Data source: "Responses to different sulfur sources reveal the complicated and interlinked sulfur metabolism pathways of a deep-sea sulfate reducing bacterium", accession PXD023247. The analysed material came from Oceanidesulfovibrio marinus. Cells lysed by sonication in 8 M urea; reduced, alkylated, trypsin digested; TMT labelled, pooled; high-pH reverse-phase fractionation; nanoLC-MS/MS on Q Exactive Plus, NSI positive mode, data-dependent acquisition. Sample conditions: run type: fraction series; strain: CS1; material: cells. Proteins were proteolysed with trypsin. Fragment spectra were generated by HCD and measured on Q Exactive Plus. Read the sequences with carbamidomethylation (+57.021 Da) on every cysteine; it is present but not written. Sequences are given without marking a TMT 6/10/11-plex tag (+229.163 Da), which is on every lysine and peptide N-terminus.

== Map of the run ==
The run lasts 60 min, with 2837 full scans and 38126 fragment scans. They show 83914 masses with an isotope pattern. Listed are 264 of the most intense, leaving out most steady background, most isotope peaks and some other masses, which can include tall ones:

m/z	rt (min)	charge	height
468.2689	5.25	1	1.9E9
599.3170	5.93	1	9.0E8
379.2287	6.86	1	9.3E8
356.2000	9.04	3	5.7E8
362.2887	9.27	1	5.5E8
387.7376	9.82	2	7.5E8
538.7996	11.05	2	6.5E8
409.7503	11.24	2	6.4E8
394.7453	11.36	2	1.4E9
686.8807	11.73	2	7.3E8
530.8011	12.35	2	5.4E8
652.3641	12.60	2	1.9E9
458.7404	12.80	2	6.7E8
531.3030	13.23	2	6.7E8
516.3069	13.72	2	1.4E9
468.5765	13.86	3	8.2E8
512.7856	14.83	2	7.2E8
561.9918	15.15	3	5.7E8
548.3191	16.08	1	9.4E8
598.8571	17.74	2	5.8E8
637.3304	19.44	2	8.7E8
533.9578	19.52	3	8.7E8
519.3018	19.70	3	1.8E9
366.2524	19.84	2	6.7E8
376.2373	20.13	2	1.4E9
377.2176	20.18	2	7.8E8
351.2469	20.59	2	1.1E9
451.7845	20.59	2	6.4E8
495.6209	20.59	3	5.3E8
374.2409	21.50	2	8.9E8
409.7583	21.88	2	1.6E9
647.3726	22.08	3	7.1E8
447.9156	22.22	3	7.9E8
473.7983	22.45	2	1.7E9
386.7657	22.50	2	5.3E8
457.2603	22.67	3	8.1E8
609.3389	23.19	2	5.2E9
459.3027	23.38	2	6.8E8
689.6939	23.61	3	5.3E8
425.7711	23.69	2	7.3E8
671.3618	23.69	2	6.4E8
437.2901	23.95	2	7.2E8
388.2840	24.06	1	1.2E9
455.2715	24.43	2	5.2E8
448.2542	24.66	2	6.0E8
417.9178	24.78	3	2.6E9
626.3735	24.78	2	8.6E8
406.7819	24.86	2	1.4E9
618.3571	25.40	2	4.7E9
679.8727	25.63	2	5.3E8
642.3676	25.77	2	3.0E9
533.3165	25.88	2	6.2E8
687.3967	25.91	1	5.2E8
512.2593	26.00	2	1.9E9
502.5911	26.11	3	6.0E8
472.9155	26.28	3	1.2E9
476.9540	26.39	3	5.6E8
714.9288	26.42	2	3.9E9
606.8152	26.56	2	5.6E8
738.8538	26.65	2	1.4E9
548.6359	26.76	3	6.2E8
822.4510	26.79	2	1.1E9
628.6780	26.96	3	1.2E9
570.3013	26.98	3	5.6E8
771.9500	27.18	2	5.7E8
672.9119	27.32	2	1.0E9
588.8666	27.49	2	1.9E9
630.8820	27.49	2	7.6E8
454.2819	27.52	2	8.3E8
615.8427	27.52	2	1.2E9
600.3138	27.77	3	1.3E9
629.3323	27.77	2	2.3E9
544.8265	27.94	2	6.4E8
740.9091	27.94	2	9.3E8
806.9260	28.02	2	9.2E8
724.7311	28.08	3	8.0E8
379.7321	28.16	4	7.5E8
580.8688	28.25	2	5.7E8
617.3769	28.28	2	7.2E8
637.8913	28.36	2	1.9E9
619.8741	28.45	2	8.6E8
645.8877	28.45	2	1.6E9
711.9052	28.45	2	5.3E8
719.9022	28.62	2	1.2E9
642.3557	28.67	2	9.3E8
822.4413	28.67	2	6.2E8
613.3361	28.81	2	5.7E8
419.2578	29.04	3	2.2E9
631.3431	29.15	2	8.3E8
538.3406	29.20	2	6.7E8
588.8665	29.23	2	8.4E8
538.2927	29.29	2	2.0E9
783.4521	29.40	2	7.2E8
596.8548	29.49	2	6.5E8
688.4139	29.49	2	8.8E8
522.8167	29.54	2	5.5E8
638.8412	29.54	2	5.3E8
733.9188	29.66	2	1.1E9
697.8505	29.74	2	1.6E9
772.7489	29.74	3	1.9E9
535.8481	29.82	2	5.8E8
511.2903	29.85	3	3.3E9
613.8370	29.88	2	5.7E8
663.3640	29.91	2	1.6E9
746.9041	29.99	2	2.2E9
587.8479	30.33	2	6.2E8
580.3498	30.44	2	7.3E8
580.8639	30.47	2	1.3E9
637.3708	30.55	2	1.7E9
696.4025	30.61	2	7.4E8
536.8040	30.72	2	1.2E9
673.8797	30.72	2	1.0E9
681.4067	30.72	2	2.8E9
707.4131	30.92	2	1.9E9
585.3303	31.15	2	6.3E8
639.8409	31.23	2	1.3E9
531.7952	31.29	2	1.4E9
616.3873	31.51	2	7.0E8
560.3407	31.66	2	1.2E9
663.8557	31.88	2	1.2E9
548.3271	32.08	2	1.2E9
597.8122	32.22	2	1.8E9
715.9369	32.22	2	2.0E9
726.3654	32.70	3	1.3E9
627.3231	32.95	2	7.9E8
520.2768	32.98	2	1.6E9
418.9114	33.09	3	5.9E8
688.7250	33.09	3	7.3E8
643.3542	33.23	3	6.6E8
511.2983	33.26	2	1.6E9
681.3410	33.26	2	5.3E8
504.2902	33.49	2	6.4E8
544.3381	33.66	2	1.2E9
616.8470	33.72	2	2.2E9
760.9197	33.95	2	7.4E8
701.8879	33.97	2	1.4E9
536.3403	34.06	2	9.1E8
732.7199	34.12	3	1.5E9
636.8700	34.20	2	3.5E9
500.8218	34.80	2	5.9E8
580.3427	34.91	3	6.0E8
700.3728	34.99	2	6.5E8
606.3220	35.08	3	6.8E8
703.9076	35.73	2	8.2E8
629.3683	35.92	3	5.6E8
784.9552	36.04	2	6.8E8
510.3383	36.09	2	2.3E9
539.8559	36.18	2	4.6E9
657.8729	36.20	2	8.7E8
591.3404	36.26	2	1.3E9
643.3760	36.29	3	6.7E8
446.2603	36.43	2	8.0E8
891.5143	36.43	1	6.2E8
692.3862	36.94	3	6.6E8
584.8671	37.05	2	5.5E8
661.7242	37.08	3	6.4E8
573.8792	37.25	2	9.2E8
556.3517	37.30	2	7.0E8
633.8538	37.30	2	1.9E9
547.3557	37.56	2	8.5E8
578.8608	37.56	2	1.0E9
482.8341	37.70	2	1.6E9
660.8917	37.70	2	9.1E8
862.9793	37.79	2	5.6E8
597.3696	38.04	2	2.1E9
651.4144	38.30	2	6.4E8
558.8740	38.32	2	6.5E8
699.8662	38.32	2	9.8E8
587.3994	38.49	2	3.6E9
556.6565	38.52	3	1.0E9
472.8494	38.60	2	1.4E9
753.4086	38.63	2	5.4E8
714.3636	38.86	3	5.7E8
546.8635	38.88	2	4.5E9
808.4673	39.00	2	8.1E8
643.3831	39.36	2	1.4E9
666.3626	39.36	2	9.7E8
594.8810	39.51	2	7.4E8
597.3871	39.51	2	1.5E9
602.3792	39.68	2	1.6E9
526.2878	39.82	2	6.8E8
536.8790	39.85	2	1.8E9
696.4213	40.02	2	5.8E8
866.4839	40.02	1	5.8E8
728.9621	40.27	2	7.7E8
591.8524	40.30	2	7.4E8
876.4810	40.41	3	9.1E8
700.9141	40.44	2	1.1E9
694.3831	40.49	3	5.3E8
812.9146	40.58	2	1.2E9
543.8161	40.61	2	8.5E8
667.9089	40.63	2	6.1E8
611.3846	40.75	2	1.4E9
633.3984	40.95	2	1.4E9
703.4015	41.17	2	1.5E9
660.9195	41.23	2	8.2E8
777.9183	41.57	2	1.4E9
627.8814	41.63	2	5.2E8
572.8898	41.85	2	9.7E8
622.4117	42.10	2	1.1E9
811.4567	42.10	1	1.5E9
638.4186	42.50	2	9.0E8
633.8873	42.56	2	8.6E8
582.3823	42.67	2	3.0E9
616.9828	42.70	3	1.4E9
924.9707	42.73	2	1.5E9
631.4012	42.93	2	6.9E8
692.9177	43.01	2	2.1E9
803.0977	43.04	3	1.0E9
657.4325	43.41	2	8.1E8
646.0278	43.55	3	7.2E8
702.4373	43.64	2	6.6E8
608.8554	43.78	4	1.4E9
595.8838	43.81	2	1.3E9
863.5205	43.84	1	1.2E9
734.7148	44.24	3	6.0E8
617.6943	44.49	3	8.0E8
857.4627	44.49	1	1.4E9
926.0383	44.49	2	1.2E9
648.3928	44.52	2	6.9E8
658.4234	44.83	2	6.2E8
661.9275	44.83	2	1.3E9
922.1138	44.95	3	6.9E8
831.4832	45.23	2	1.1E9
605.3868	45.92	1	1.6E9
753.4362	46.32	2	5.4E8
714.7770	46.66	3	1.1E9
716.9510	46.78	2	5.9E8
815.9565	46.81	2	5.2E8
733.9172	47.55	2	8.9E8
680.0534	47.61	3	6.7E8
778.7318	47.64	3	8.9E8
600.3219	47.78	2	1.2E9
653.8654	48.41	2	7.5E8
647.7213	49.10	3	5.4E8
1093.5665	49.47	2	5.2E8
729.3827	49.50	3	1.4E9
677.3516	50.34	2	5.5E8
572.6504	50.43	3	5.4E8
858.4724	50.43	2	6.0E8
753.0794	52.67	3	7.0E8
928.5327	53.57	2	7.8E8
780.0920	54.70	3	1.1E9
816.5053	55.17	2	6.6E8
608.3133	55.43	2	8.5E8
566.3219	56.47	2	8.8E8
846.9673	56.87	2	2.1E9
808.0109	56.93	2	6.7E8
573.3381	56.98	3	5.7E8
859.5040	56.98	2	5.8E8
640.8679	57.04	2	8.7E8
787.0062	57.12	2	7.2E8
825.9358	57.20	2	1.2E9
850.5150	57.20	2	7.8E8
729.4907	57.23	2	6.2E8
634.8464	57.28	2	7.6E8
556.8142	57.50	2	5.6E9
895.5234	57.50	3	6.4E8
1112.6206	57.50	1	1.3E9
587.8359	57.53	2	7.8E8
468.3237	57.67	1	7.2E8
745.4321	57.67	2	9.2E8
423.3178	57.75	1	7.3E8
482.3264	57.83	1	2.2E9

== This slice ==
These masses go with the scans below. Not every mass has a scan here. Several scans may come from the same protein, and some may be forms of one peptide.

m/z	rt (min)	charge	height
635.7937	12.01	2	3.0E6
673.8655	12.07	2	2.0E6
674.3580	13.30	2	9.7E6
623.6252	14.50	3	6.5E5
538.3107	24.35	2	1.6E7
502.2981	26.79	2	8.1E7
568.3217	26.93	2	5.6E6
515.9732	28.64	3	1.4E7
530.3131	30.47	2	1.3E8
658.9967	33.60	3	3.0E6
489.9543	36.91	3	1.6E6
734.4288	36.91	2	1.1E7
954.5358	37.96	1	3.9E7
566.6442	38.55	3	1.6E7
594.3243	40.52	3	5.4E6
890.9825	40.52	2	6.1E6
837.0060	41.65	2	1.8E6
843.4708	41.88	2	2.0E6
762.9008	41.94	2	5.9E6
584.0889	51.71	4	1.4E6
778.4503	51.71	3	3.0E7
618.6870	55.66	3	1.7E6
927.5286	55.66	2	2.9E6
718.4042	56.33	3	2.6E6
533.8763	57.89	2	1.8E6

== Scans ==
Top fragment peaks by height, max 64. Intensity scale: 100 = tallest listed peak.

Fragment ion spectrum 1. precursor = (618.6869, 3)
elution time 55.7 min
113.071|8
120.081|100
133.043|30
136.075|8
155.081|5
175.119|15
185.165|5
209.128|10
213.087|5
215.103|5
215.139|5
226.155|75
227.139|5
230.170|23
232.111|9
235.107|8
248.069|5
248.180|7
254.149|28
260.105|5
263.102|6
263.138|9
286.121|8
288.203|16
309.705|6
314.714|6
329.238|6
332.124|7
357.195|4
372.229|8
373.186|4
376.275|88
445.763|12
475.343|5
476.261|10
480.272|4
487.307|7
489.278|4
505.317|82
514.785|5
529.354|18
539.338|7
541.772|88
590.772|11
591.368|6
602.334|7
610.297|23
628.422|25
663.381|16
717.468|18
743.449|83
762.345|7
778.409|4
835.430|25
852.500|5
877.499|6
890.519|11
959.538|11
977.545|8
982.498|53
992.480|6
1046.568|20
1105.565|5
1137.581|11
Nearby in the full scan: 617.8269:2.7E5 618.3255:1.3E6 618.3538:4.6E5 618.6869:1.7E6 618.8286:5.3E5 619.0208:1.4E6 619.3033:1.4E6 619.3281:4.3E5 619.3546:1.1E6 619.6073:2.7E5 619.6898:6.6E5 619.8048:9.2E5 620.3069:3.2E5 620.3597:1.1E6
Annotation:
| m/z | ion |
|---|---|
| 376.275 | y1 +K |
| 505.317 | y2 +E |
| 309.705 | y3²⁺ +L |
| 717.468 | y4 +V |
| 877.499 | y5 +C |
| 329.238 | b1 +V |
| 529.354 | b3 +SI |
| 628.422 | b4 +V |
| 743.449 | b5 +D |
| 890.519 | b6 +F |
| 977.545 | b7 +S |
| 1137.581 | b8 +C |
| 487.307 | y2-H2O |
| 959.538 | b7-H2O |
| 215.103 | int. VD |
| 232.111 | int. CV-CO |
| 235.107 | int. FS |
| 248.069 | int. SC |
| 260.105 | int. CV |
| 263.102 | int. DF |
| 120.081 | immonium F |
| 133.043 | immonium C(cam) |
| 230.170 | intact tag |
Candidate: VSIVDFSCVLEK (almost certain)
Source protein: Glyceraldehyde-3-phosphate dehydrogenase (gap, A0A6P1ZJK8)

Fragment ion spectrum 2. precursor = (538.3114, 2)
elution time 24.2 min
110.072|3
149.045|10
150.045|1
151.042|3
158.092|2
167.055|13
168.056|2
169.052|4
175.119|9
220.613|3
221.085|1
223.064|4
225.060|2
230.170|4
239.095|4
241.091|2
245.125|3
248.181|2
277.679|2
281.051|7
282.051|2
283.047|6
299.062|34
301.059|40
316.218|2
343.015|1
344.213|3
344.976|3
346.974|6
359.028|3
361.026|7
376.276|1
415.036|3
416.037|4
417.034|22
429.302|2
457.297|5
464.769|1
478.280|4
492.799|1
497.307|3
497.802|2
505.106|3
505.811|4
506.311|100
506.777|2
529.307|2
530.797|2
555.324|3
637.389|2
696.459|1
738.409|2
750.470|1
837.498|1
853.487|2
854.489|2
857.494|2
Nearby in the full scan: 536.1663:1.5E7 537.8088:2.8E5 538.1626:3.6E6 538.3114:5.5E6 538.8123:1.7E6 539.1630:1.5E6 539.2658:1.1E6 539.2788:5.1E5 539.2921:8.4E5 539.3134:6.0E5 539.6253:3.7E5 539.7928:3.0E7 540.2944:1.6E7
Annotation:
| m/z | ion |
|---|---|
| 175.119 | y1 +R |
| 344.213 | b1 +N |
| 457.297 | b2 +L |
| 158.092 | y1-NH3 |
| 245.125 | y2-NH3 |
| 555.324 | y5-CH4SO |
| 637.389 | b4-CH4SO |
| 750.470 | b5-CH4SO |
| 837.498 | b6-CH4SO |
| 316.218 | a1 |
| 429.302 | a2 |
| 506.311 | p-CH4SO²⁺ |
| 529.307 | p-H2O²⁺ |
| 230.170 | intact tag |
Candidate: NLPM(ox)ISR (highly likely)
Source protein: uroporphyrinogen-III C-methyltransferase (cobA, A0ABX6NLR4)

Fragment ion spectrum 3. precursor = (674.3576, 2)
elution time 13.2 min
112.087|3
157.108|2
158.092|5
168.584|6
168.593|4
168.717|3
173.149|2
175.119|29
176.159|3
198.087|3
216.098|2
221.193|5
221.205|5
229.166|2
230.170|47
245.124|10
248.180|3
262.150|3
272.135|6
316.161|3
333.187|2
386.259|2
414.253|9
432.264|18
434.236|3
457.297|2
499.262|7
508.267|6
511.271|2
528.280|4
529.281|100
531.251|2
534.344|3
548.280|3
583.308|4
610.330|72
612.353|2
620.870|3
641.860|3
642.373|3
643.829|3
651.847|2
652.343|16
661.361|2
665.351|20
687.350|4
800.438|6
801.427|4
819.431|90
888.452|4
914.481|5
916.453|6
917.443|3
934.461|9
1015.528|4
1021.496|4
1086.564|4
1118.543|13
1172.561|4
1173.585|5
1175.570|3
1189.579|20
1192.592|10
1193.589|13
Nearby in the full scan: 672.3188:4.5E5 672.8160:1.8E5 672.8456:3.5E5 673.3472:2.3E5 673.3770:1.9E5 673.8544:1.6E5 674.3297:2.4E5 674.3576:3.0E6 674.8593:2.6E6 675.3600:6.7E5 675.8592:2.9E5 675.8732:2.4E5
Annotation:
| m/z | ion |
|---|---|
| 175.119 | y1 +R |
| 262.150 | y2 +S |
| 333.187 | y3 +A |
| 434.236 | y4 +T |
| 548.280 | y5 +N |
| 661.361 | y6 +L |
| 819.431 | y8 +GT |
| 934.461 | y9 +N(deam) |
| 1021.496 | y10 +S |
| 414.253 | b2 +PS |
| 529.281 | b3 +N(deam) |
| 687.350 | b5 +GT |
| 800.438 | b6 +L |
| 914.481 | b7 +N |
| 1015.528 | b8 +T |
| 1086.564 | b9 +A |
| 1173.585 | b10 +S |
| 157.108 | y1-H2O |
| 158.092 | y1-NH3 |
| 245.124 | y2-NH3 |
| 316.161 | y3-NH3 |
| 531.251 | y5-NH3 |
| 801.427 | y8-H2O |
| 916.453 | y9-H2O |
| 917.443 | y9-NH3 |
| 511.271 | b3-H2O |
| 386.259 | a2 |
| 665.351 | p-H2O²⁺ |
| 198.087 | int. NT-H2O |
| 216.098 | int. NT |
| 112.087 | immonium R-NH3 |
| 230.170 | intact tag |
Candidate: PSN(deam)GTLNTASR (almost certain)
Source protein: diguanylate cyclase (E8L03_19585, A0ABX6NK66)

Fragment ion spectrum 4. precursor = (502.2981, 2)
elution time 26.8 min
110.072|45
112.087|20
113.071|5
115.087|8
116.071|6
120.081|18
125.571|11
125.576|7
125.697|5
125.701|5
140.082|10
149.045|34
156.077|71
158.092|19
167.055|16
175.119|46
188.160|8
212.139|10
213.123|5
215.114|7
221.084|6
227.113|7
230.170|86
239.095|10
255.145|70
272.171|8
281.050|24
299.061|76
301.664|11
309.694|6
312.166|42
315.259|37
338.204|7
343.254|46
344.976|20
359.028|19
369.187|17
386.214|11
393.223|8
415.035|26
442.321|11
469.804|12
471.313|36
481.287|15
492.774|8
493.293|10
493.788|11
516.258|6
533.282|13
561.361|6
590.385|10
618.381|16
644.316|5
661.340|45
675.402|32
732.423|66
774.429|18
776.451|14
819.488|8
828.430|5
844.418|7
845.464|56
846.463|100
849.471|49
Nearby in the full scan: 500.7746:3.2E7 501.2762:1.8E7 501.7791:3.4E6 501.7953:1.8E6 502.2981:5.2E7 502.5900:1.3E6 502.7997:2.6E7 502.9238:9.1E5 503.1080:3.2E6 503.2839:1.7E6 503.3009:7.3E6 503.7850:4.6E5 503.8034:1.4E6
Annotation:
| m/z | ion |
|---|---|
| 175.119 | y1 +R |
| 272.171 | y2 +P |
| 386.214 | y4 +GG |
| 533.282 | y5 +F |
| 661.340 | y6 +Q |
| 343.254 | b1 +I |
| 471.313 | b2 +Q |
| 618.381 | b3 +F |
| 675.402 | b4 +G |
| 732.423 | b5 +G |
| 158.092 | y1-NH3 |
| 255.145 | y2-NH3 |
| 312.166 | y3-NH3 |
| 369.187 | y4-NH3 |
| 516.258 | y5-NH3 |
| 644.316 | y6-NH3 |
| 315.259 | a1 |
| 590.385 | a3 |
| 493.293 | p-H2O²⁺ |
| 493.788 | p-NH3²⁺ |
| 112.087 | immonium R-NH3 |
| 120.081 | immonium F |
| 230.170 | intact tag |
Candidate: IQFGGPR (almost certain)
Source protein: Cupin type-1 domain-containing protein (DQK91_07565, A0A6P1ZKG4)

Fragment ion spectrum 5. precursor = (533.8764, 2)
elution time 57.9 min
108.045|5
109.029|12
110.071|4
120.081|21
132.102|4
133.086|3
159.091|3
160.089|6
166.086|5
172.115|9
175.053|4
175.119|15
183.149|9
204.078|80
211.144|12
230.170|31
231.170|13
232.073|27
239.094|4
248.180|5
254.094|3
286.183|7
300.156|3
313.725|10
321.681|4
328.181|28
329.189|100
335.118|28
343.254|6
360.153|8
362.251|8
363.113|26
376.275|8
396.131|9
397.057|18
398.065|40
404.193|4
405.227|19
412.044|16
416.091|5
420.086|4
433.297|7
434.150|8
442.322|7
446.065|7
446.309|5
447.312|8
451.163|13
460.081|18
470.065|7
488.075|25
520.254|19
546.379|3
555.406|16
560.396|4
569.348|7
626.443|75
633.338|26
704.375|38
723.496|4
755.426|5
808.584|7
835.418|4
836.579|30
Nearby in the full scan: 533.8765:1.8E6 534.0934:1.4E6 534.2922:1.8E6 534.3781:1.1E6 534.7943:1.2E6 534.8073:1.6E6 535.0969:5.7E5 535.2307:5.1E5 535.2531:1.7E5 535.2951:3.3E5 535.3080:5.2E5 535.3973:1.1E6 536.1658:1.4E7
Annotation: nothing assigned
Candidate: unassigned

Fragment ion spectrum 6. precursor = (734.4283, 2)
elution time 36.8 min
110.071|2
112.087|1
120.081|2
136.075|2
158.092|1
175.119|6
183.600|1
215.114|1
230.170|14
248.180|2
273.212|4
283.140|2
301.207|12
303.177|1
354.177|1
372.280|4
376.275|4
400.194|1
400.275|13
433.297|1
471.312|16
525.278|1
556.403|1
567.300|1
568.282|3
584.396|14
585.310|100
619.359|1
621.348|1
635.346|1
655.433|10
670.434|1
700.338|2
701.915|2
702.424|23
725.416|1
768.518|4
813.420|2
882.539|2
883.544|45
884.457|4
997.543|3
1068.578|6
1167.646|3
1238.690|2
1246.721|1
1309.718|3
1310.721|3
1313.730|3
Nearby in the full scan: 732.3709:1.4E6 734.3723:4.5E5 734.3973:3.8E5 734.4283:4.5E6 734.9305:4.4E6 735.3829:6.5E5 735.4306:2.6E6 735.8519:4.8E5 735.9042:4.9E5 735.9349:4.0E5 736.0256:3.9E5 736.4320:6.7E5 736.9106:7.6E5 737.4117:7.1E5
Annotation:
| m/z | ion |
|---|---|
| 175.119 | y1 +R |
| 303.177 | y3 +AG |
| 585.310 | y6 +PAN |
| 700.338 | y7 +D |
| 813.420 | y8 +L |
| 884.457 | y9 +A |
| 997.543 | y10 +I |
| 1068.578 | y11 +A |
| 1167.646 | y12 +V |
| 301.207 | b1 +A |
| 400.275 | b2 +V |
| 471.312 | b3 +A |
| 584.396 | b4 +I |
| 655.433 | b5 +A |
| 768.518 | b6 +L |
| 883.544 | b7 +D |
| 158.092 | y1-NH3 |
| 215.114 | y2-NH3 |
| 400.194 | y4-NH3 |
| 568.282 | y6-NH3 |
| 273.212 | a1 |
| 372.280 | a2 |
| 556.403 | a4 |
| 725.416 | p-H2O²⁺ |
| 283.140 | int. PAN |
| 354.177 | int. PANA |
| 112.087 | immonium R-NH3 |
| 230.170 | intact tag |
Candidate: AVAIALDPANAGR (almost certain)
Source protein: Histone deacetylase (E8L03_09980, A0ABX6NG29)

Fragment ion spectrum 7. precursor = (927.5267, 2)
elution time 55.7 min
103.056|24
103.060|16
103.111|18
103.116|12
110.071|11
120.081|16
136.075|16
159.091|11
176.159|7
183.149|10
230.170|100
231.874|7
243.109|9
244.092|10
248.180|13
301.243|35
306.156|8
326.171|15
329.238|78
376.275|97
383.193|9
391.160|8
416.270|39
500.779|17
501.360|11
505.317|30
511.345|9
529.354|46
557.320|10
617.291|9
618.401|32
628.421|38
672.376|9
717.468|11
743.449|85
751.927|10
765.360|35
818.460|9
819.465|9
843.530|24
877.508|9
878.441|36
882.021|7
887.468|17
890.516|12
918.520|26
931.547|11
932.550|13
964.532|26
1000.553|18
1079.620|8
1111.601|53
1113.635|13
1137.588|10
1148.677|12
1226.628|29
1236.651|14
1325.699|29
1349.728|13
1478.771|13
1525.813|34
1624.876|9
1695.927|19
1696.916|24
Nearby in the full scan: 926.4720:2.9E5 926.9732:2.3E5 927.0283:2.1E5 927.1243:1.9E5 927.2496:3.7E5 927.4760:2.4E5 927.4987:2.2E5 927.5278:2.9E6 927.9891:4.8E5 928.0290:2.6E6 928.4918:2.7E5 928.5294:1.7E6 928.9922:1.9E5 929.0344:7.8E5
The same neutral mass as scan 1, at another charge and at about the same time. Recurring here: scan 1's b4, b5, b6, b8, y1, y2, y4 and y5.
Annotation:
| m/z | ion |
|---|---|
| 376.275 | y1 +K |
| 505.317 | y2 +E |
| 618.401 | y3 +L |
| 717.468 | y4 +V |
| 877.508 | y5 +C |
| 964.532 | y6 +S |
| 1111.601 | y7 +F |
| 1226.628 | y8 +D |
| 1325.699 | y9 +V |
| 1525.813 | y11 +SI |
| 329.238 | b1 +V |
| 416.270 | b2 +S |
| 529.354 | b3 +I |
| 628.421 | b4 +V |
| 743.449 | b5 +D |
| 890.516 | b6 +F |
| 1137.588 | b8 +SC |
| 1236.651 | b9 +V |
| 1349.728 | b10 +L |
| 1478.771 | b11 +E |
| 511.345 | b3-H2O |
| 301.243 | a1 |
| 501.360 | a3 |
| 918.520 | p-H2O²⁺ |
| 120.081 | immonium F |
| 230.170 | intact tag |
Candidate: VSIVDFSCVLEK (almost certain)
Source protein: Glyceraldehyde-3-phosphate dehydrogenase (gap, A0A6P1ZJK8)

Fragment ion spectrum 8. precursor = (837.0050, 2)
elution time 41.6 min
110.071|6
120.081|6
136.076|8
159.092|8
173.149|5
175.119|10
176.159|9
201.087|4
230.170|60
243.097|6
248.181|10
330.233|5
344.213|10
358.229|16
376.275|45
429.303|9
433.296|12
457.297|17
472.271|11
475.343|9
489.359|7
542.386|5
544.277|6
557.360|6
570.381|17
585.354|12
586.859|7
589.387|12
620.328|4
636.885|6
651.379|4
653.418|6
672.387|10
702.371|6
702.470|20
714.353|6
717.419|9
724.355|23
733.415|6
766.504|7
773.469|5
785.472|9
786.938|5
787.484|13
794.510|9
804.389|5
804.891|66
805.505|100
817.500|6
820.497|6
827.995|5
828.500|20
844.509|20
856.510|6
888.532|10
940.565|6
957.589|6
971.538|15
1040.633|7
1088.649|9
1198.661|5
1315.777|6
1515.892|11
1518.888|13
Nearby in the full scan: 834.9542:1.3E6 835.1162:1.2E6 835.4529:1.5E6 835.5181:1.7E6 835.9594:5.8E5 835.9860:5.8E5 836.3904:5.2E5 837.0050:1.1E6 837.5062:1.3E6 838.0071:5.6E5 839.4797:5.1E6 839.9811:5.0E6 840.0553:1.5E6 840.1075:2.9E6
Annotation:
| m/z | ion |
|---|---|
| 376.275 | y1 +K |
| 475.343 | y2 +V |
| 589.387 | y3 +N |
| 702.470 | y4 +L |
| 817.500 | y5 +D |
| 888.532 | y6 +A |
| 1088.649 | y8 +SI |
| 1315.777 | y10 +NL |
| 358.229 | b1 +Q |
| 472.271 | b2 +N |
| 585.354 | b3 +L |
| 672.387 | b4 +S |
| 785.472 | b5 +I |
| 856.510 | b6 +A |
| 971.538 | b7 +D |
| 1198.661 | b9 +LN |
| 330.233 | a1 |
| 557.360 | a3 |
| 827.995 | p-H2O²⁺ |
| 230.170 | intact tag |
Candidate: QNLSIADLNVK (almost certain)
Source protein: Uncharacterized protein (E8L03_14920, A0ABX6NHS5)

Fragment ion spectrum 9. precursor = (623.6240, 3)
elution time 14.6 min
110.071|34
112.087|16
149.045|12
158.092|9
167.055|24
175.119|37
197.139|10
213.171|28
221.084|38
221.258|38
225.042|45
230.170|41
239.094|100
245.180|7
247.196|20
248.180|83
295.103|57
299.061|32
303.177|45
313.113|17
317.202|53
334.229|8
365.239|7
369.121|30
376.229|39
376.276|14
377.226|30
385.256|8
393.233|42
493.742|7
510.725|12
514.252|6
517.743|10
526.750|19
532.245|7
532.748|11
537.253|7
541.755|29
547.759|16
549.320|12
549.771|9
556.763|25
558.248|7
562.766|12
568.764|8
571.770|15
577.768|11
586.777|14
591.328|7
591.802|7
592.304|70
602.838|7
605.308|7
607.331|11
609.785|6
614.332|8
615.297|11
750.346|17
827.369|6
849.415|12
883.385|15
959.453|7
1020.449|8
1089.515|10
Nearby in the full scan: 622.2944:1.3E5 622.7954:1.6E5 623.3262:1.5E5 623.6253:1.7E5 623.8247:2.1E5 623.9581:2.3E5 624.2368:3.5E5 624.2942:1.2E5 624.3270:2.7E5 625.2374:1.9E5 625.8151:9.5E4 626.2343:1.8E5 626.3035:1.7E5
Annotation:
| m/z | ion |
|---|---|
| 175.119 | y1 +R |
| 303.177 | y2 +Q |
| 532.245 | y4 +ND |
| 883.385 | y7 +SYT |
| 1020.449 | y8 +H |
| 510.725 | y8²⁺ |
| 750.346 | b5 |
| 849.415 | b6 +V |
| 493.742 | b7²⁺ +H |
| 537.253 | b8²⁺ +S |
| 158.092 | y1-NH3 |
| 609.785 | b9-H2O²⁺ |
| 110.071 | immonium H |
| 112.087 | immonium R-NH3 |
| 230.170 | intact tag |
Candidate: GAMCTVHSYTNDQR (almost certain)
Source protein: Glyceraldehyde-3-phosphate dehydrogenase (gap, A0A6P1ZJK8)

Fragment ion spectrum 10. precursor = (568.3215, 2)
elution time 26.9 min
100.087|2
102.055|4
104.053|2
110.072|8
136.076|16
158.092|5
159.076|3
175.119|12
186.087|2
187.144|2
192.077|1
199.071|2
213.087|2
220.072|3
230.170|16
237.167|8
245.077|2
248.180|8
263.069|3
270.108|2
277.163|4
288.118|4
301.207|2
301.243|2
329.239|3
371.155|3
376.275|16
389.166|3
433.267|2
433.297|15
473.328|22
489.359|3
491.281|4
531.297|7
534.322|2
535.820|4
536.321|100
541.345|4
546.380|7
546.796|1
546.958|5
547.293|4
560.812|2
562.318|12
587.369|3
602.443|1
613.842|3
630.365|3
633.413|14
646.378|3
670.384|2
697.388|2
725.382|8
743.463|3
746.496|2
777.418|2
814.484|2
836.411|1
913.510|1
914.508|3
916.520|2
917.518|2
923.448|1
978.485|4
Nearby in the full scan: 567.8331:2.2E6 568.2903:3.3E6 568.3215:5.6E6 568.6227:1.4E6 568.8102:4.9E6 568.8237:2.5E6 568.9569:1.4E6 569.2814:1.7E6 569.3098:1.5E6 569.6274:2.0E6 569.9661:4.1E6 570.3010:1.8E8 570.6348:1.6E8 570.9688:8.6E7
Annotation:
| m/z | ion |
|---|---|
| 175.119 | y1 +R |
| 329.239 | b1 +V |
| 531.297 | b3 +SD |
| 630.365 | b4 +V |
| 814.484 | b6 +LA |
| 158.092 | y1-NH3 |
| 541.345 | y5-CH4SO |
| 301.243 | a1 |
| 536.321 | p-CH4SO²⁺ |
| 104.053 | immonium M |
| 230.170 | intact tag |
Candidate: VSDVLAM(ox)R (highly likely)
Source protein: Uncharacterized protein (E8L03_14920, A0ABX6NHS5)

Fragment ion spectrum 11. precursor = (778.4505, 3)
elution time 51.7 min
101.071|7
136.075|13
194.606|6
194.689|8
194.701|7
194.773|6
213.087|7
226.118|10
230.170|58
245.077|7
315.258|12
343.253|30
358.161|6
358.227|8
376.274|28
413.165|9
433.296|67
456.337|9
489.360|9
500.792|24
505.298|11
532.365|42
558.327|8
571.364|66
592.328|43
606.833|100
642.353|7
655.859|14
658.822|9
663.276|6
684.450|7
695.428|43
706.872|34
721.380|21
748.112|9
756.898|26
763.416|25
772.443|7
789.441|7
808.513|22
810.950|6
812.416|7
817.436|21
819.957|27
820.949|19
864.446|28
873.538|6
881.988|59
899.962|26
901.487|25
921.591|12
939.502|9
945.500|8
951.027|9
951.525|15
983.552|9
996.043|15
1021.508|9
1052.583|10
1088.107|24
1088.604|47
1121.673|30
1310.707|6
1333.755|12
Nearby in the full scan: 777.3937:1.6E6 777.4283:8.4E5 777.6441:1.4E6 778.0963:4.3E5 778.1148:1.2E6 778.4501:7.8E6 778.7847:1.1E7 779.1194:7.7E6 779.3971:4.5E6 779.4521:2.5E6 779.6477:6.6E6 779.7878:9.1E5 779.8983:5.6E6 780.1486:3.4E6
Annotation:
| m/z | ion |
|---|---|
| 376.274 | y1 +K |
| 433.296 | y2 +G |
| 532.365 | y3 +V |
| 695.428 | y4 +Y |
| 808.513 | y5 +L |
| 921.591 | y6 +I |
| 1121.673 | y8 +AE |
| 1333.755 | y10 +PD |
| 881.988 | y13²⁺ +LCR |
| 939.502 | y14²⁺ +D |
| 996.043 | y15²⁺ +L |
| 343.253 | b1 +L |
| 456.337 | b2 +L |
| 571.364 | b3 +D |
| 684.450 | b4 +L |
| 500.792 | b6²⁺ +CR |
| 606.833 | b8²⁺ +PD |
| 642.353 | b9²⁺ +A |
| 706.872 | b10²⁺ +E |
| 763.416 | b11²⁺ +I |
| 819.957 | b12²⁺ +L |
| 901.487 | b13²⁺ +Y |
| 951.027 | b14²⁺ +V |
| 983.552 | b6-NH3 |
| 810.950 | b12-H2O²⁺ |
| 315.258 | a1 |
| 772.443 | p-H2O³⁺ |
| 213.087 | int. PD |
| 413.165 | int. PDAE |
| 136.075 | immonium Y |
| 230.170 | intact tag |
| 951.525 | b14²⁺ isotope |
Candidate: LLDLCRPDAEILYVGK (almost certain)
Source protein: uroporphyrinogen-III C-methyltransferase (cobA, A0ABX6NLR4)

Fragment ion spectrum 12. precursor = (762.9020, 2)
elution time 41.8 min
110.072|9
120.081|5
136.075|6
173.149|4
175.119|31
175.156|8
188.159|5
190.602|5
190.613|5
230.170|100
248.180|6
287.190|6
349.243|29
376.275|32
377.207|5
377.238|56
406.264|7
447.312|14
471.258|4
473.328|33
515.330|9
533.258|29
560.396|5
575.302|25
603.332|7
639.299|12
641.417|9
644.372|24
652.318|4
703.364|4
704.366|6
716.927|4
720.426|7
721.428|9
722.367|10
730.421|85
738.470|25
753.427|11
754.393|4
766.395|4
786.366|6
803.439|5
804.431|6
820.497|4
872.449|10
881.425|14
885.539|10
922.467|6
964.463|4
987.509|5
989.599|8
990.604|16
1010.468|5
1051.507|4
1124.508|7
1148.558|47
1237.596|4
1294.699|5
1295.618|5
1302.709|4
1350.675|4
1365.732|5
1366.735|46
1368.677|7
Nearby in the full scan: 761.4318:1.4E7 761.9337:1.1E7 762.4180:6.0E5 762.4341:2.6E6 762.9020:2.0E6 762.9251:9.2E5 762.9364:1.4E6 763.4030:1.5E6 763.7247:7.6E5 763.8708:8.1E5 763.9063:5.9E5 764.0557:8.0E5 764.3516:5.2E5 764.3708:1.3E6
Annotation:
| m/z | ion |
|---|---|
| 175.119 | y1 +R |
| 515.330 | y4 +NLL |
| 644.372 | y5 +E |
| 922.467 | y7 +YD |
| 1051.507 | y8 +E |
| 1148.558 | y9 +P |
| 377.238 | b1 +F |
| 603.332 | b3 +PE |
| 766.395 | b4 +Y |
| 881.425 | b5 +D |
| 1010.468 | b6 +E |
| 1124.508 | b7 +N |
| 1237.596 | b8 +L |
| 1350.675 | b9 +L |
| 349.243 | a1 |
| 754.393 | p-NH3²⁺ |
| 120.081 | immonium F |
| 136.075 | immonium Y |
| 230.170 | intact tag |
Candidate: FPEYDENLLR (almost certain)
Source protein: Glycosyltransferase (E8L03_13450, A0ABX6NI97)

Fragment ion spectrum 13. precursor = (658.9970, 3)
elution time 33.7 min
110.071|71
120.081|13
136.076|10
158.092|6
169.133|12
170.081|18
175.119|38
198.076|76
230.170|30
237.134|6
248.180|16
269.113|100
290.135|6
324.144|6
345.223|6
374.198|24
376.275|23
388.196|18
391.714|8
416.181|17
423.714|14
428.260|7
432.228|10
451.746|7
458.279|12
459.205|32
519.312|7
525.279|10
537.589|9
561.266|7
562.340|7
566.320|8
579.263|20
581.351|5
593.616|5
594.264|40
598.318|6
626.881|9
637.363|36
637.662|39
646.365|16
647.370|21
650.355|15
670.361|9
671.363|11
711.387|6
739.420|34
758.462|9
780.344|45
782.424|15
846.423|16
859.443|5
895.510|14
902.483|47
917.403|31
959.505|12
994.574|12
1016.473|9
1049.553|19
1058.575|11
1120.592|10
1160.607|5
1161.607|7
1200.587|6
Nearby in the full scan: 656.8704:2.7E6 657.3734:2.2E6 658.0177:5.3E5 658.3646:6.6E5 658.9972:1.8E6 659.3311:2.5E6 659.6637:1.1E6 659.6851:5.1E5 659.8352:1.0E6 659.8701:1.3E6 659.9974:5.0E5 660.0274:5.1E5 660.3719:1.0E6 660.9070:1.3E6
Annotation:
| m/z | ion |
|---|---|
| 175.119 | y1 +R |
| 594.264 | y5 |
| 780.344 | y6 +W |
| 917.403 | y7 +H |
| 459.205 | y7²⁺ |
| 1016.473 | y8 +V |
| 1200.587 | y10 +AL |
| 432.228 | b2 +SD |
| 579.263 | b3 +M(ox) |
| 846.423 | b6 +PVA |
| 959.505 | b7 +L |
| 1058.575 | b8 +V |
| 598.318 | b9²⁺ +H |
| 158.092 | y1-NH3 |
| 711.387 | b5-CH4SO |
| 782.424 | b6-CH4SO |
| 895.510 | b7-CH4SO |
| 994.574 | b8-CH4SO |
| 637.662 | p-CH4SO³⁺ |
| 110.071 | immonium H |
| 230.170 | intact tag |
Candidate: SDM(ox)PVALVHWGTTCR (almost certain)
Source protein: uroporphyrinogen-III C-methyltransferase (cobA, A0ABX6NLR4)

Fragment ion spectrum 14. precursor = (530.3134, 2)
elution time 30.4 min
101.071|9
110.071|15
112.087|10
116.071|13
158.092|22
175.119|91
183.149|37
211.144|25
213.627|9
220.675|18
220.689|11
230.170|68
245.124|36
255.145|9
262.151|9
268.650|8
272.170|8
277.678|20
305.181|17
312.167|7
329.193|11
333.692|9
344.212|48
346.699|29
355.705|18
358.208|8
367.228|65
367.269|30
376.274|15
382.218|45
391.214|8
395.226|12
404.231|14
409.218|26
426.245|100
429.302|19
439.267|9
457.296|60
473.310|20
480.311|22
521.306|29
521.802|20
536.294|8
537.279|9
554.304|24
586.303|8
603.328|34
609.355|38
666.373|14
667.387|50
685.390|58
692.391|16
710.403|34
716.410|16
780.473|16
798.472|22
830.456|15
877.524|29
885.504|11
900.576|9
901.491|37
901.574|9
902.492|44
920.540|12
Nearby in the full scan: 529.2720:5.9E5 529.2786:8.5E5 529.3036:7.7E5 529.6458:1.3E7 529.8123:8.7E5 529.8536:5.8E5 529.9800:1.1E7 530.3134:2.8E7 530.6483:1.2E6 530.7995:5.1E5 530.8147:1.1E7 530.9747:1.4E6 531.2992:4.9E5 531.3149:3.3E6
Against scan 2, this peptide measures about 16.00 Da lighter. The peaks in common include scan 2's b1, b2 and y1.
Annotation:
| m/z | ion |
|---|---|
| 175.119 | y1 +R |
| 262.151 | y2 +S |
| 603.328 | y5 +PMI |
| 716.410 | y6 +L |
| 344.212 | b1 +N |
| 457.296 | b2 +L |
| 685.390 | b4 +PM |
| 798.472 | b5 +I |
| 885.504 | b6 +S |
| 158.092 | y1-NH3 |
| 245.124 | y2-NH3 |
| 358.208 | y3-NH3 |
| 586.303 | y5-NH3 |
| 429.302 | a2 |
| 521.306 | p-H2O²⁺ |
| 521.802 | p-NH3²⁺ |
| 112.087 | immonium R-NH3 |
| 230.170 | intact tag |
Candidate: NLPMISR (almost certain)
Source protein: uroporphyrinogen-III C-methyltransferase (cobA, A0ABX6NLR4)

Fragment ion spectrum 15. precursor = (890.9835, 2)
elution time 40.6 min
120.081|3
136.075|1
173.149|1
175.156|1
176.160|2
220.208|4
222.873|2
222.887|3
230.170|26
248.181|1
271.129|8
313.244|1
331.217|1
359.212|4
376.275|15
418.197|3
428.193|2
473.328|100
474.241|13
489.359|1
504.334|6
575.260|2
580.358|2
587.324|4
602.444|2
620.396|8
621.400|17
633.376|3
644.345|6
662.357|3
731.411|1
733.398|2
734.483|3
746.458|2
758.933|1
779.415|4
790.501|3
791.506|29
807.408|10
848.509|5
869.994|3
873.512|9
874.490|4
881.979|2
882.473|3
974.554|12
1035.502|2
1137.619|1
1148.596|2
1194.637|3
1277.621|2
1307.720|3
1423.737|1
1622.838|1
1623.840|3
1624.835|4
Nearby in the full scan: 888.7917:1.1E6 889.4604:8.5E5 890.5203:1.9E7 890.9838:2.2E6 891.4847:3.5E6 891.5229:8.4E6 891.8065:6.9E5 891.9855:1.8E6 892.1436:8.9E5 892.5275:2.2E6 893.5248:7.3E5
Annotation:
| m/z | ion |
|---|---|
| 376.275 | y1 +K |
| 504.334 | y2 +Q |
| 633.376 | y3 +E |
| 746.458 | y4 +L |
| 974.554 | y6 +PM |
| 1137.619 | y7 +Y |
| 1194.637 | y8 +G |
| 1307.720 | y9 +L |
| 359.212 | b1 +E |
| 474.241 | b2 +D |
| 587.324 | b3 +L |
| 644.345 | b4 +G |
| 807.408 | b5 +Y |
| 1035.502 | b7 +PM |
| 1148.596 | b8 +L |
| 1277.621 | b9 +E |
| 331.217 | a1 |
| 779.415 | a5 |
| 881.979 | p-H2O²⁺ |
| 882.473 | p-NH3²⁺ |
| 136.075 | immonium Y |
| 230.170 | intact tag |
Candidate: EDLGYPMLEQK (almost certain)
Source protein: Glycine--tRNA ligase alpha subunit (glyQ, A0ABX6ND82)

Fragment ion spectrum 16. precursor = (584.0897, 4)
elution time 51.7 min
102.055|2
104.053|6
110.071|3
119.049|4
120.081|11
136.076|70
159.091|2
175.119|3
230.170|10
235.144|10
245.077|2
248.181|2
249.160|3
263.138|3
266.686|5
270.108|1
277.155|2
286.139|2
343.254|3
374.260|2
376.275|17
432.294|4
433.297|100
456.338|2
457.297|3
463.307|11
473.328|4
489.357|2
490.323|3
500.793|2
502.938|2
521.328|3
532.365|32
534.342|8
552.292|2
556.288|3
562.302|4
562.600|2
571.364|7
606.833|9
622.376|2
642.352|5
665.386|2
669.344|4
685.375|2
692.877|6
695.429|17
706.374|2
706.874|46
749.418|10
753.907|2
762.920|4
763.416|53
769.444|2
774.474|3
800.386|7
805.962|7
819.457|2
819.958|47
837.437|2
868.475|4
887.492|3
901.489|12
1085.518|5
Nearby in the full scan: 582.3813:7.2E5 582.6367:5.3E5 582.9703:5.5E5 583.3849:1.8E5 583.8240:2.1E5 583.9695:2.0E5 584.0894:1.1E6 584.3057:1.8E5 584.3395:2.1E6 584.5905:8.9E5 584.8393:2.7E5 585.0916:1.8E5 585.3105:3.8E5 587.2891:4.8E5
The same neutral mass as scan 11, at another charge and at about the same time. Recurring here: that scan's b10²⁺, b11²⁺, b12²⁺, b13²⁺, y1, y2, y3 and y4.
Annotation:
| m/z | ion |
|---|---|
| 376.275 | y1 +K |
| 433.297 | y2 +G |
| 532.365 | y3 +V |
| 266.686 | y3²⁺ |
| 695.429 | y4 +Y |
| 343.254 | b1 +L |
| 456.338 | b2 +L |
| 571.364 | b3 +D |
| 500.793 | b6²⁺ +LCR |
| 606.833 | b8²⁺ +PD |
| 642.352 | b9²⁺ +A |
| 706.874 | b10²⁺ +E |
| 763.416 | b11²⁺ +I |
| 819.958 | b12²⁺ +L |
| 901.489 | b13²⁺ +Y |
| 235.144 | int. YV-CO |
| 249.160 | int. LY-CO |
| 263.138 | int. YV |
| 277.155 | int. LY |
| 102.055 | immonium E |
| 136.076 | immonium Y |
| 230.170 | intact tag |
Candidate: LLDLCRPDAEILYVGK (almost certain)
Source protein: uroporphyrinogen-III C-methyltransferase (cobA, A0ABX6NLR4)

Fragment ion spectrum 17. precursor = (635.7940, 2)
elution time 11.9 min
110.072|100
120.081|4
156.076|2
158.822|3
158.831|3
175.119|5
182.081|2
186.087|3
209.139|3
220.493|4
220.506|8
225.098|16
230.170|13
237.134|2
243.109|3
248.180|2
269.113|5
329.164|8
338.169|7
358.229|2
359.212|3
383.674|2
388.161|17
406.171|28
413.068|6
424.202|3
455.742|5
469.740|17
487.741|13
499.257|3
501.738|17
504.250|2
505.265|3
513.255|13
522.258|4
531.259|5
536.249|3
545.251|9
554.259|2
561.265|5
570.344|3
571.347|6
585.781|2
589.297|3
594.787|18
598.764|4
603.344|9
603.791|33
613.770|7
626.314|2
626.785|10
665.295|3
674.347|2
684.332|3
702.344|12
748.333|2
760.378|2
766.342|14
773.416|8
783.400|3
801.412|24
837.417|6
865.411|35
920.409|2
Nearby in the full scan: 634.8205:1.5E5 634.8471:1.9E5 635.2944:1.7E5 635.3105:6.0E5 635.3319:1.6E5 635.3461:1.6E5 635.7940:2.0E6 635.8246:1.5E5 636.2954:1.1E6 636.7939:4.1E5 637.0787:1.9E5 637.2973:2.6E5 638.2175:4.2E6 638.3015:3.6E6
Annotation:
| m/z | ion |
|---|---|
| 182.081 | y1 +Y |
| 269.113 | y2 +S |
| 406.171 | y3 +H |
| 358.229 | b2 +GA |
| 505.265 | b3 +M(ox) |
| 665.295 | b4 +C |
| 766.342 | b5 +T |
| 865.411 | b6 +V |
| 501.738 | b7²⁺ +H |
| 545.251 | b8²⁺ +S |
| 388.161 | y3-H2O |
| 702.344 | b5-CH4SO |
| 748.333 | b5-H2O |
| 801.412 | b6-CH4SO |
| 536.249 | b8-H2O²⁺ |
| 837.417 | a6 |
| 603.791 | p-CH4SO²⁺ |
| 626.785 | p-H2O²⁺ |
| 209.139 | int. VH-CO |
| 225.098 | int. HS |
| 237.134 | int. VH |
| 110.072 | immonium H |
| 230.170 | intact tag |
Candidate: GAM(ox)CTVHSY (almost certain)
Source protein: Glyceraldehyde-3-phosphate dehydrogenase (gap, A0A6P1ZJK8)

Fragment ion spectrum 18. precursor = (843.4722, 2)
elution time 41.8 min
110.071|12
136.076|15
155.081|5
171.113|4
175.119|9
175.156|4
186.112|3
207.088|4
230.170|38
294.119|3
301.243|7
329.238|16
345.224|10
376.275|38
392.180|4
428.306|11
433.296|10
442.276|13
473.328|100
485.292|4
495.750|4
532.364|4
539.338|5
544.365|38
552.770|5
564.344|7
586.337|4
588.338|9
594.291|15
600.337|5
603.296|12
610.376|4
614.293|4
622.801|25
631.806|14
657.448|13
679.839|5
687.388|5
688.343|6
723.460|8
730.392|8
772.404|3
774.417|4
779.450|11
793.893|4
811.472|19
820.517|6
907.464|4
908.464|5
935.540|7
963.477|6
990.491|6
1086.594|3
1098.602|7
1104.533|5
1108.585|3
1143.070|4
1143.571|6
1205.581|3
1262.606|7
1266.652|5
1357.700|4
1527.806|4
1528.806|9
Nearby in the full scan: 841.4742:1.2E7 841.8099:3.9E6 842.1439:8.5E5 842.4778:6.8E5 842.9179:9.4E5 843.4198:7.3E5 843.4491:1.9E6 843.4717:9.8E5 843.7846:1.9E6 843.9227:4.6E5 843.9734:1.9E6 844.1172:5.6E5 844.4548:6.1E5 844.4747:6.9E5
Annotation:
| m/z | ion |
|---|---|
| 376.275 | y1 +K |
| 539.338 | y2 +Y |
| 610.376 | y3 +A |
| 723.460 | y4 +L |
| 1098.602 | y7 +PYD |
| 1357.700 | y9 +VC |
| 329.238 | b1 +V |
| 428.306 | b2 +V |
| 588.338 | b3 +C |
| 963.477 | b6 +PYD |
| 301.243 | a1 |
| 136.076 | immonium Y |
| 230.170 | intact tag |
Candidate: VVCPYDLAYK (almost certain)
Source protein: Molybdopterin-binding oxidoreductase (E8L03_16530, A0ABX6NL69)

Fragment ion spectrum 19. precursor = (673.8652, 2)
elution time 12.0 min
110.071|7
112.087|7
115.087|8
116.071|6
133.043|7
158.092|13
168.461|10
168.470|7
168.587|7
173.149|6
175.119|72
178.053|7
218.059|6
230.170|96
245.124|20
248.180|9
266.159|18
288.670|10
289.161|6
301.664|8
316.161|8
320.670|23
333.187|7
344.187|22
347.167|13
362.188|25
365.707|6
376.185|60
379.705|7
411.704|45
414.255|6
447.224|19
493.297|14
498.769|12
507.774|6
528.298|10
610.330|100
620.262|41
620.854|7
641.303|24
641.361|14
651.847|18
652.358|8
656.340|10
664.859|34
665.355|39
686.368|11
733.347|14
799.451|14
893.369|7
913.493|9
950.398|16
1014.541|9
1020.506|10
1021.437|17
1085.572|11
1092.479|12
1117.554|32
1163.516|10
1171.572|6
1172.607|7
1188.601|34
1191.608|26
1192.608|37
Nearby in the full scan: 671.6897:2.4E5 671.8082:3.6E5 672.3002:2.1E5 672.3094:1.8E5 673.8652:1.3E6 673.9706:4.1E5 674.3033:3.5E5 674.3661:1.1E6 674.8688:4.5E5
Relative to scan 3, the neutral mass is about 0.98 Da lighter. The peaks in common include that scan's b2, y1 and y3. Moved by the same mass: that scan's b3 to 528.298, b5 to 686.368, b6 to 799.451, b7 to 913.493, b8 to 1014.541.
Annotation:
| m/z | ion |
|---|---|
| 175.119 | y1 +R |
| 333.187 | y3 +AS |
| 1020.506 | y10 |
| 414.255 | b2 +PS |
| 528.298 | b3 +N |
| 686.368 | b5 +GT |
| 799.451 | b6 +L |
| 913.493 | b7 +N |
| 1014.541 | b8 +T |
| 1085.572 | b9 +A |
| 1172.607 | b10 +S |
| 158.092 | y1-NH3 |
| 245.124 | y2-NH3 |
| 316.161 | y3-NH3 |
| 664.859 | p-H2O²⁺ |
| 665.355 | p-NH3²⁺ |
| 112.087 | immonium R-NH3 |
| 230.170 | intact tag |
Candidate: PSNGTLNTASR (almost certain)
Source protein: diguanylate cyclase (E8L03_19585, A0ABX6NK66)

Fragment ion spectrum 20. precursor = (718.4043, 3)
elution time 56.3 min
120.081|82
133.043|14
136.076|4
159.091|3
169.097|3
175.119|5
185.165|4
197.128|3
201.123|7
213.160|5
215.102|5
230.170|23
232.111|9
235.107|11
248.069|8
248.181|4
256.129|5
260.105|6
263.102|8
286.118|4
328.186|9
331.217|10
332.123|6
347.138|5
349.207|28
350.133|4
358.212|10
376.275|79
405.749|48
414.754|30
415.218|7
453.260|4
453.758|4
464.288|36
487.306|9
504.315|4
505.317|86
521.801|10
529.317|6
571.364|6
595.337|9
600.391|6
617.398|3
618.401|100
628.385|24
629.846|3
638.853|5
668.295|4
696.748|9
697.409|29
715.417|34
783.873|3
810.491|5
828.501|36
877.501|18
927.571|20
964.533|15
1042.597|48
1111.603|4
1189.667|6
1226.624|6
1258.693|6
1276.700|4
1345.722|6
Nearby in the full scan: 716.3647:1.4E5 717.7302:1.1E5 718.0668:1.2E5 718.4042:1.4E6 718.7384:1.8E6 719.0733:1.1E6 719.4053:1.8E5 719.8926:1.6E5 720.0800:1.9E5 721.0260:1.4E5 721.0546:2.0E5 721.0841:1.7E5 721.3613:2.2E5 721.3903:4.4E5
Compared with scan 1, the neutral mass is about 299.15 Da heavier. The peaks in common include scan 1's y1, y2 and y5. Shifted by that mass: that scan's b1 to 628.385 (b4 here), b3 to 828.501 (b6 here), b4 to 927.571 (b7 here), b5 to 1042.597 (b8 here), b6 to 1189.667 (b9 here).
Annotation:
| m/z | ion |
|---|---|
| 376.275 | y1 +K |
| 505.317 | y2 +E |
| 618.401 | y3 +L |
| 877.501 | y5 +CV |
| 964.533 | y6 +S |
| 1111.603 | y7 +F |
| 1226.624 | y8 +D |
| 331.217 | b1 +T |
| 529.317 | b3 +PT |
| 628.385 | b4 +V |
| 715.417 | b5 +S |
| 828.501 | b6 +I |
| 927.571 | b7 +V |
| 1042.597 | b8 +D |
| 1189.667 | b9 +F |
| 1276.700 | b10 +S |
| 487.306 | y2-H2O |
| 600.391 | y3-H2O |
| 697.409 | b5-H2O |
| 810.491 | b6-H2O |
| 1258.693 | b10-H2O |
| 185.165 | int. IV-CO |
| 201.123 | int. TV |
| 213.160 | int. IV |
| 215.102 | int. VD |
| 232.111 | int. CV-CO |
| 235.107 | int. FS |
| 248.069 | int. SC |
| 260.105 | int. CV |
| 263.102 | int. DF |
| 328.186 | int. IVD |
| 332.123 | int. DFS-H2O |
| 347.138 | int. SCV |
| 350.133 | int. DFS |
| 415.218 | int. SIVD |
| 120.081 | immonium F |
| 133.043 | immonium C(cam) |
| 230.170 | intact tag |
Candidate: TPTVSIVDFSCVLEK (almost certain)
Source protein: Glyceraldehyde-3-phosphate dehydrogenase (gap, A0A6P1ZJK8)

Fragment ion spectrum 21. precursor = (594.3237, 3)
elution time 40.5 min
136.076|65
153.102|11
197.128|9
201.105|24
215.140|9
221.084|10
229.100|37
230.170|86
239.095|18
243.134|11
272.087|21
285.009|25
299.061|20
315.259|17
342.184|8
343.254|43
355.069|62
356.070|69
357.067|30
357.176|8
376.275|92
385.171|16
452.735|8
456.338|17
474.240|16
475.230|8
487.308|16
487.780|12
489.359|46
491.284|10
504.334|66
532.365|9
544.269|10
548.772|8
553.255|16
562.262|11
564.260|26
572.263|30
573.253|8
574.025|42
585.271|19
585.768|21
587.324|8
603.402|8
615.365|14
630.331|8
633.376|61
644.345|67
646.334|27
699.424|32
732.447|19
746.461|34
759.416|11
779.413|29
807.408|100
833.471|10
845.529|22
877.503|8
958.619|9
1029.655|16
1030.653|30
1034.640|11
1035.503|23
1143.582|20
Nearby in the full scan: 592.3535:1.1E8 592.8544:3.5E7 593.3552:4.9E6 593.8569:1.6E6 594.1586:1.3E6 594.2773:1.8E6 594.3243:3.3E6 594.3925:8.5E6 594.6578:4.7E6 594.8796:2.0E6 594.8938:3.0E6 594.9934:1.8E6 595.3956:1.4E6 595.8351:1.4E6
The same neutral mass as scan 15, in a different charge state and at about the same time. Recurring here: scan 15's b3, b4, b5, b7, y1, y2, y3 and y4.
Annotation:
| m/z | ion |
|---|---|
| 376.275 | y1 +K |
| 504.334 | y2 +Q |
| 633.376 | y3 +E |
| 746.461 | y4 +L |
| 877.503 | y5 +M |
| 487.780 | y6²⁺ +P |
| 474.240 | b2 +ED |
| 587.324 | b3 +L |
| 644.345 | b4 +G |
| 807.408 | b5 +Y |
| 1035.503 | b7 +PM |
| 487.308 | y2-NH3 |
| 615.365 | y3-H2O |
| 779.413 | a5 |
| 342.184 | int. PML |
| 136.076 | immonium Y |
| 230.170 | intact tag |
Candidate: EDLGYPMLEQK (almost certain)
Source protein: Glycine--tRNA ligase alpha subunit (glyQ, A0ABX6ND82)

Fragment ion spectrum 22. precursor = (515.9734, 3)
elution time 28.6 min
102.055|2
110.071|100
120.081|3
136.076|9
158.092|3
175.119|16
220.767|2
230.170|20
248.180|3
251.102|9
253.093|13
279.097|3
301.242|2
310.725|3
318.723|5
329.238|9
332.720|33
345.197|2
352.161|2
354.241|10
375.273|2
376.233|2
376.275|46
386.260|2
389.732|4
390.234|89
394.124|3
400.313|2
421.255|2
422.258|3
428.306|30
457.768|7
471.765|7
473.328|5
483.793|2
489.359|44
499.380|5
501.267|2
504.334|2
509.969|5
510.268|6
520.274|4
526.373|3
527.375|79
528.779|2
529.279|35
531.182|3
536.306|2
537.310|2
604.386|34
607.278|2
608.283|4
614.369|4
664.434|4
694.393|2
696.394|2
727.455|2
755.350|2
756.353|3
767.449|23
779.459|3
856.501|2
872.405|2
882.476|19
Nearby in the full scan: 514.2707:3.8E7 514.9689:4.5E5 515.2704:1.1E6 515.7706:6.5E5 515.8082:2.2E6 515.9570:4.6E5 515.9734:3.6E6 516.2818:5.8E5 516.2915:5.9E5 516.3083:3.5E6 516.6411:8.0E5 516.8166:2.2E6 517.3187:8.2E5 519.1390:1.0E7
Annotation:
| m/z | ion |
|---|---|
| 376.275 | y1 +K |
| 489.359 | y2 +I |
| 604.386 | y3 +D |
| 767.449 | y4 +Y |
| 882.476 | y5 +D |
| 510.268 | y6²⁺ +H |
| 329.238 | b1 +V |
| 428.306 | b2 +V |
| 527.375 | b3 +V |
| 664.434 | b4 +H |
| 332.720 | b4²⁺ |
| 779.459 | b5 +D |
| 390.234 | b5²⁺ |
| 471.765 | b6²⁺ +Y |
| 529.279 | b7²⁺ +D |
| 501.267 | y6-H2O²⁺ |
| 520.274 | b7-H2O²⁺ |
| 301.242 | a1 |
| 400.313 | a2 |
| 499.380 | a3 |
| 509.969 | p-H2O³⁺ |
| 251.102 | int. DY-CO |
| 253.093 | int. HD |
| 279.097 | int. DY |
| 352.161 | int. VHD |
| 394.124 | int. DYD |
| 531.182 | int. HDYD |
| 110.071 | immonium H |
| 136.076 | immonium Y |
| 230.170 | intact tag |
Candidate: VVVHDYDIK (almost certain)
Source protein: Uncharacterized protein (E8L03_14920, A0ABX6NHS5)

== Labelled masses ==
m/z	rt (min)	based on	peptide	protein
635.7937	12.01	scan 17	GAM(ox)CTVHSY	gap
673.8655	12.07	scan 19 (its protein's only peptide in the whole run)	PSNGTLNTASR	diguanylate cyclase (A0ABX6NK66) (rests on one peptide)
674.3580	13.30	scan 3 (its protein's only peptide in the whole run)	PSN(deam)GTLNTASR	diguanylate cyclase (A0ABX6NK66) (rests on one peptide)
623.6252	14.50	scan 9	GAMCTVHSYTNDQR	gap
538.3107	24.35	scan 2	NLPM(ox)ISR	cobA
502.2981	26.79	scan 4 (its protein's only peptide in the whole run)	IQFGGPR	Cupin type-1 domain-containing protein (A0A6P1ZKG4) (rests on one peptide)
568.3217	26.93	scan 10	VSDVLAM(ox)R	Uncharacterized protein (A0ABX6NHS5)
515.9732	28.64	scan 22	VVVHDYDIK	Uncharacterized protein (A0ABX6NHS5)
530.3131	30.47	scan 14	NLPMISR	cobA
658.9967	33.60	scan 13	SDM(ox)PVALVHWGTTCR	cobA
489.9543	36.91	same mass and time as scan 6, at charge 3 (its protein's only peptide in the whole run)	AVAIALDPANAGR	Histone deacetylase (A0ABX6NG29) (rests on one peptide)
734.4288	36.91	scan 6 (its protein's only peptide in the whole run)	AVAIALDPANAGR	Histone deacetylase (A0ABX6NG29) (rests on one peptide)
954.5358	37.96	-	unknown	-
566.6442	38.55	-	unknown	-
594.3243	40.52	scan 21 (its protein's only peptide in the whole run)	EDLGYPMLEQK	glyQ (rests on one peptide)
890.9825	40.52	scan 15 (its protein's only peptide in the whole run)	EDLGYPMLEQK	glyQ (rests on one peptide)
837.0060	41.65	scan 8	QNLSIADLNVK	Uncharacterized protein (A0ABX6NHS5)
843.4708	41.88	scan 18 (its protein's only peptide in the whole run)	VVCPYDLAYK	Molybdopterin-binding oxidoreductase (A0ABX6NL69) (rests on one peptide)
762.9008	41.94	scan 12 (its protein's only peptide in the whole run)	FPEYDENLLR	Glycosyltransferase (A0ABX6NI97) (rests on one peptide)
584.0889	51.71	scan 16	LLDLCRPDAEILYVGK	cobA
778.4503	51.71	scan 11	LLDLCRPDAEILYVGK	cobA
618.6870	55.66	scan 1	VSIVDFSCVLEK	gap
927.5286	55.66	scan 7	VSIVDFSCVLEK	gap
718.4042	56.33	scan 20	TPTVSIVDFSCVLEK	gap
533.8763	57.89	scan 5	unknown	-

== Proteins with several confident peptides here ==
- Scans 1, 7, 9, 17 and 20: 4 peptides of Glyceraldehyde-3-phosphate dehydrogenase (gap, A0A6P1ZJK8). These scans cover residues 176-189 and 239-253 of its 338 residues.
- Scans 2, 11, 13, 14 and 16: 3 peptides of uroporphyrinogen-III C-methyltransferase (cobA, A0ABX6NLR4). These scans cover residues 40-55, 174-180 and 189-203 of its 505 residues.
- Scans 8, 10 and 22: 3 peptides of Uncharacterized protein (E8L03_14920, A0ABX6NHS5). These scans cover residues 59-69, 81-89 and 263-270 of its 286 residues.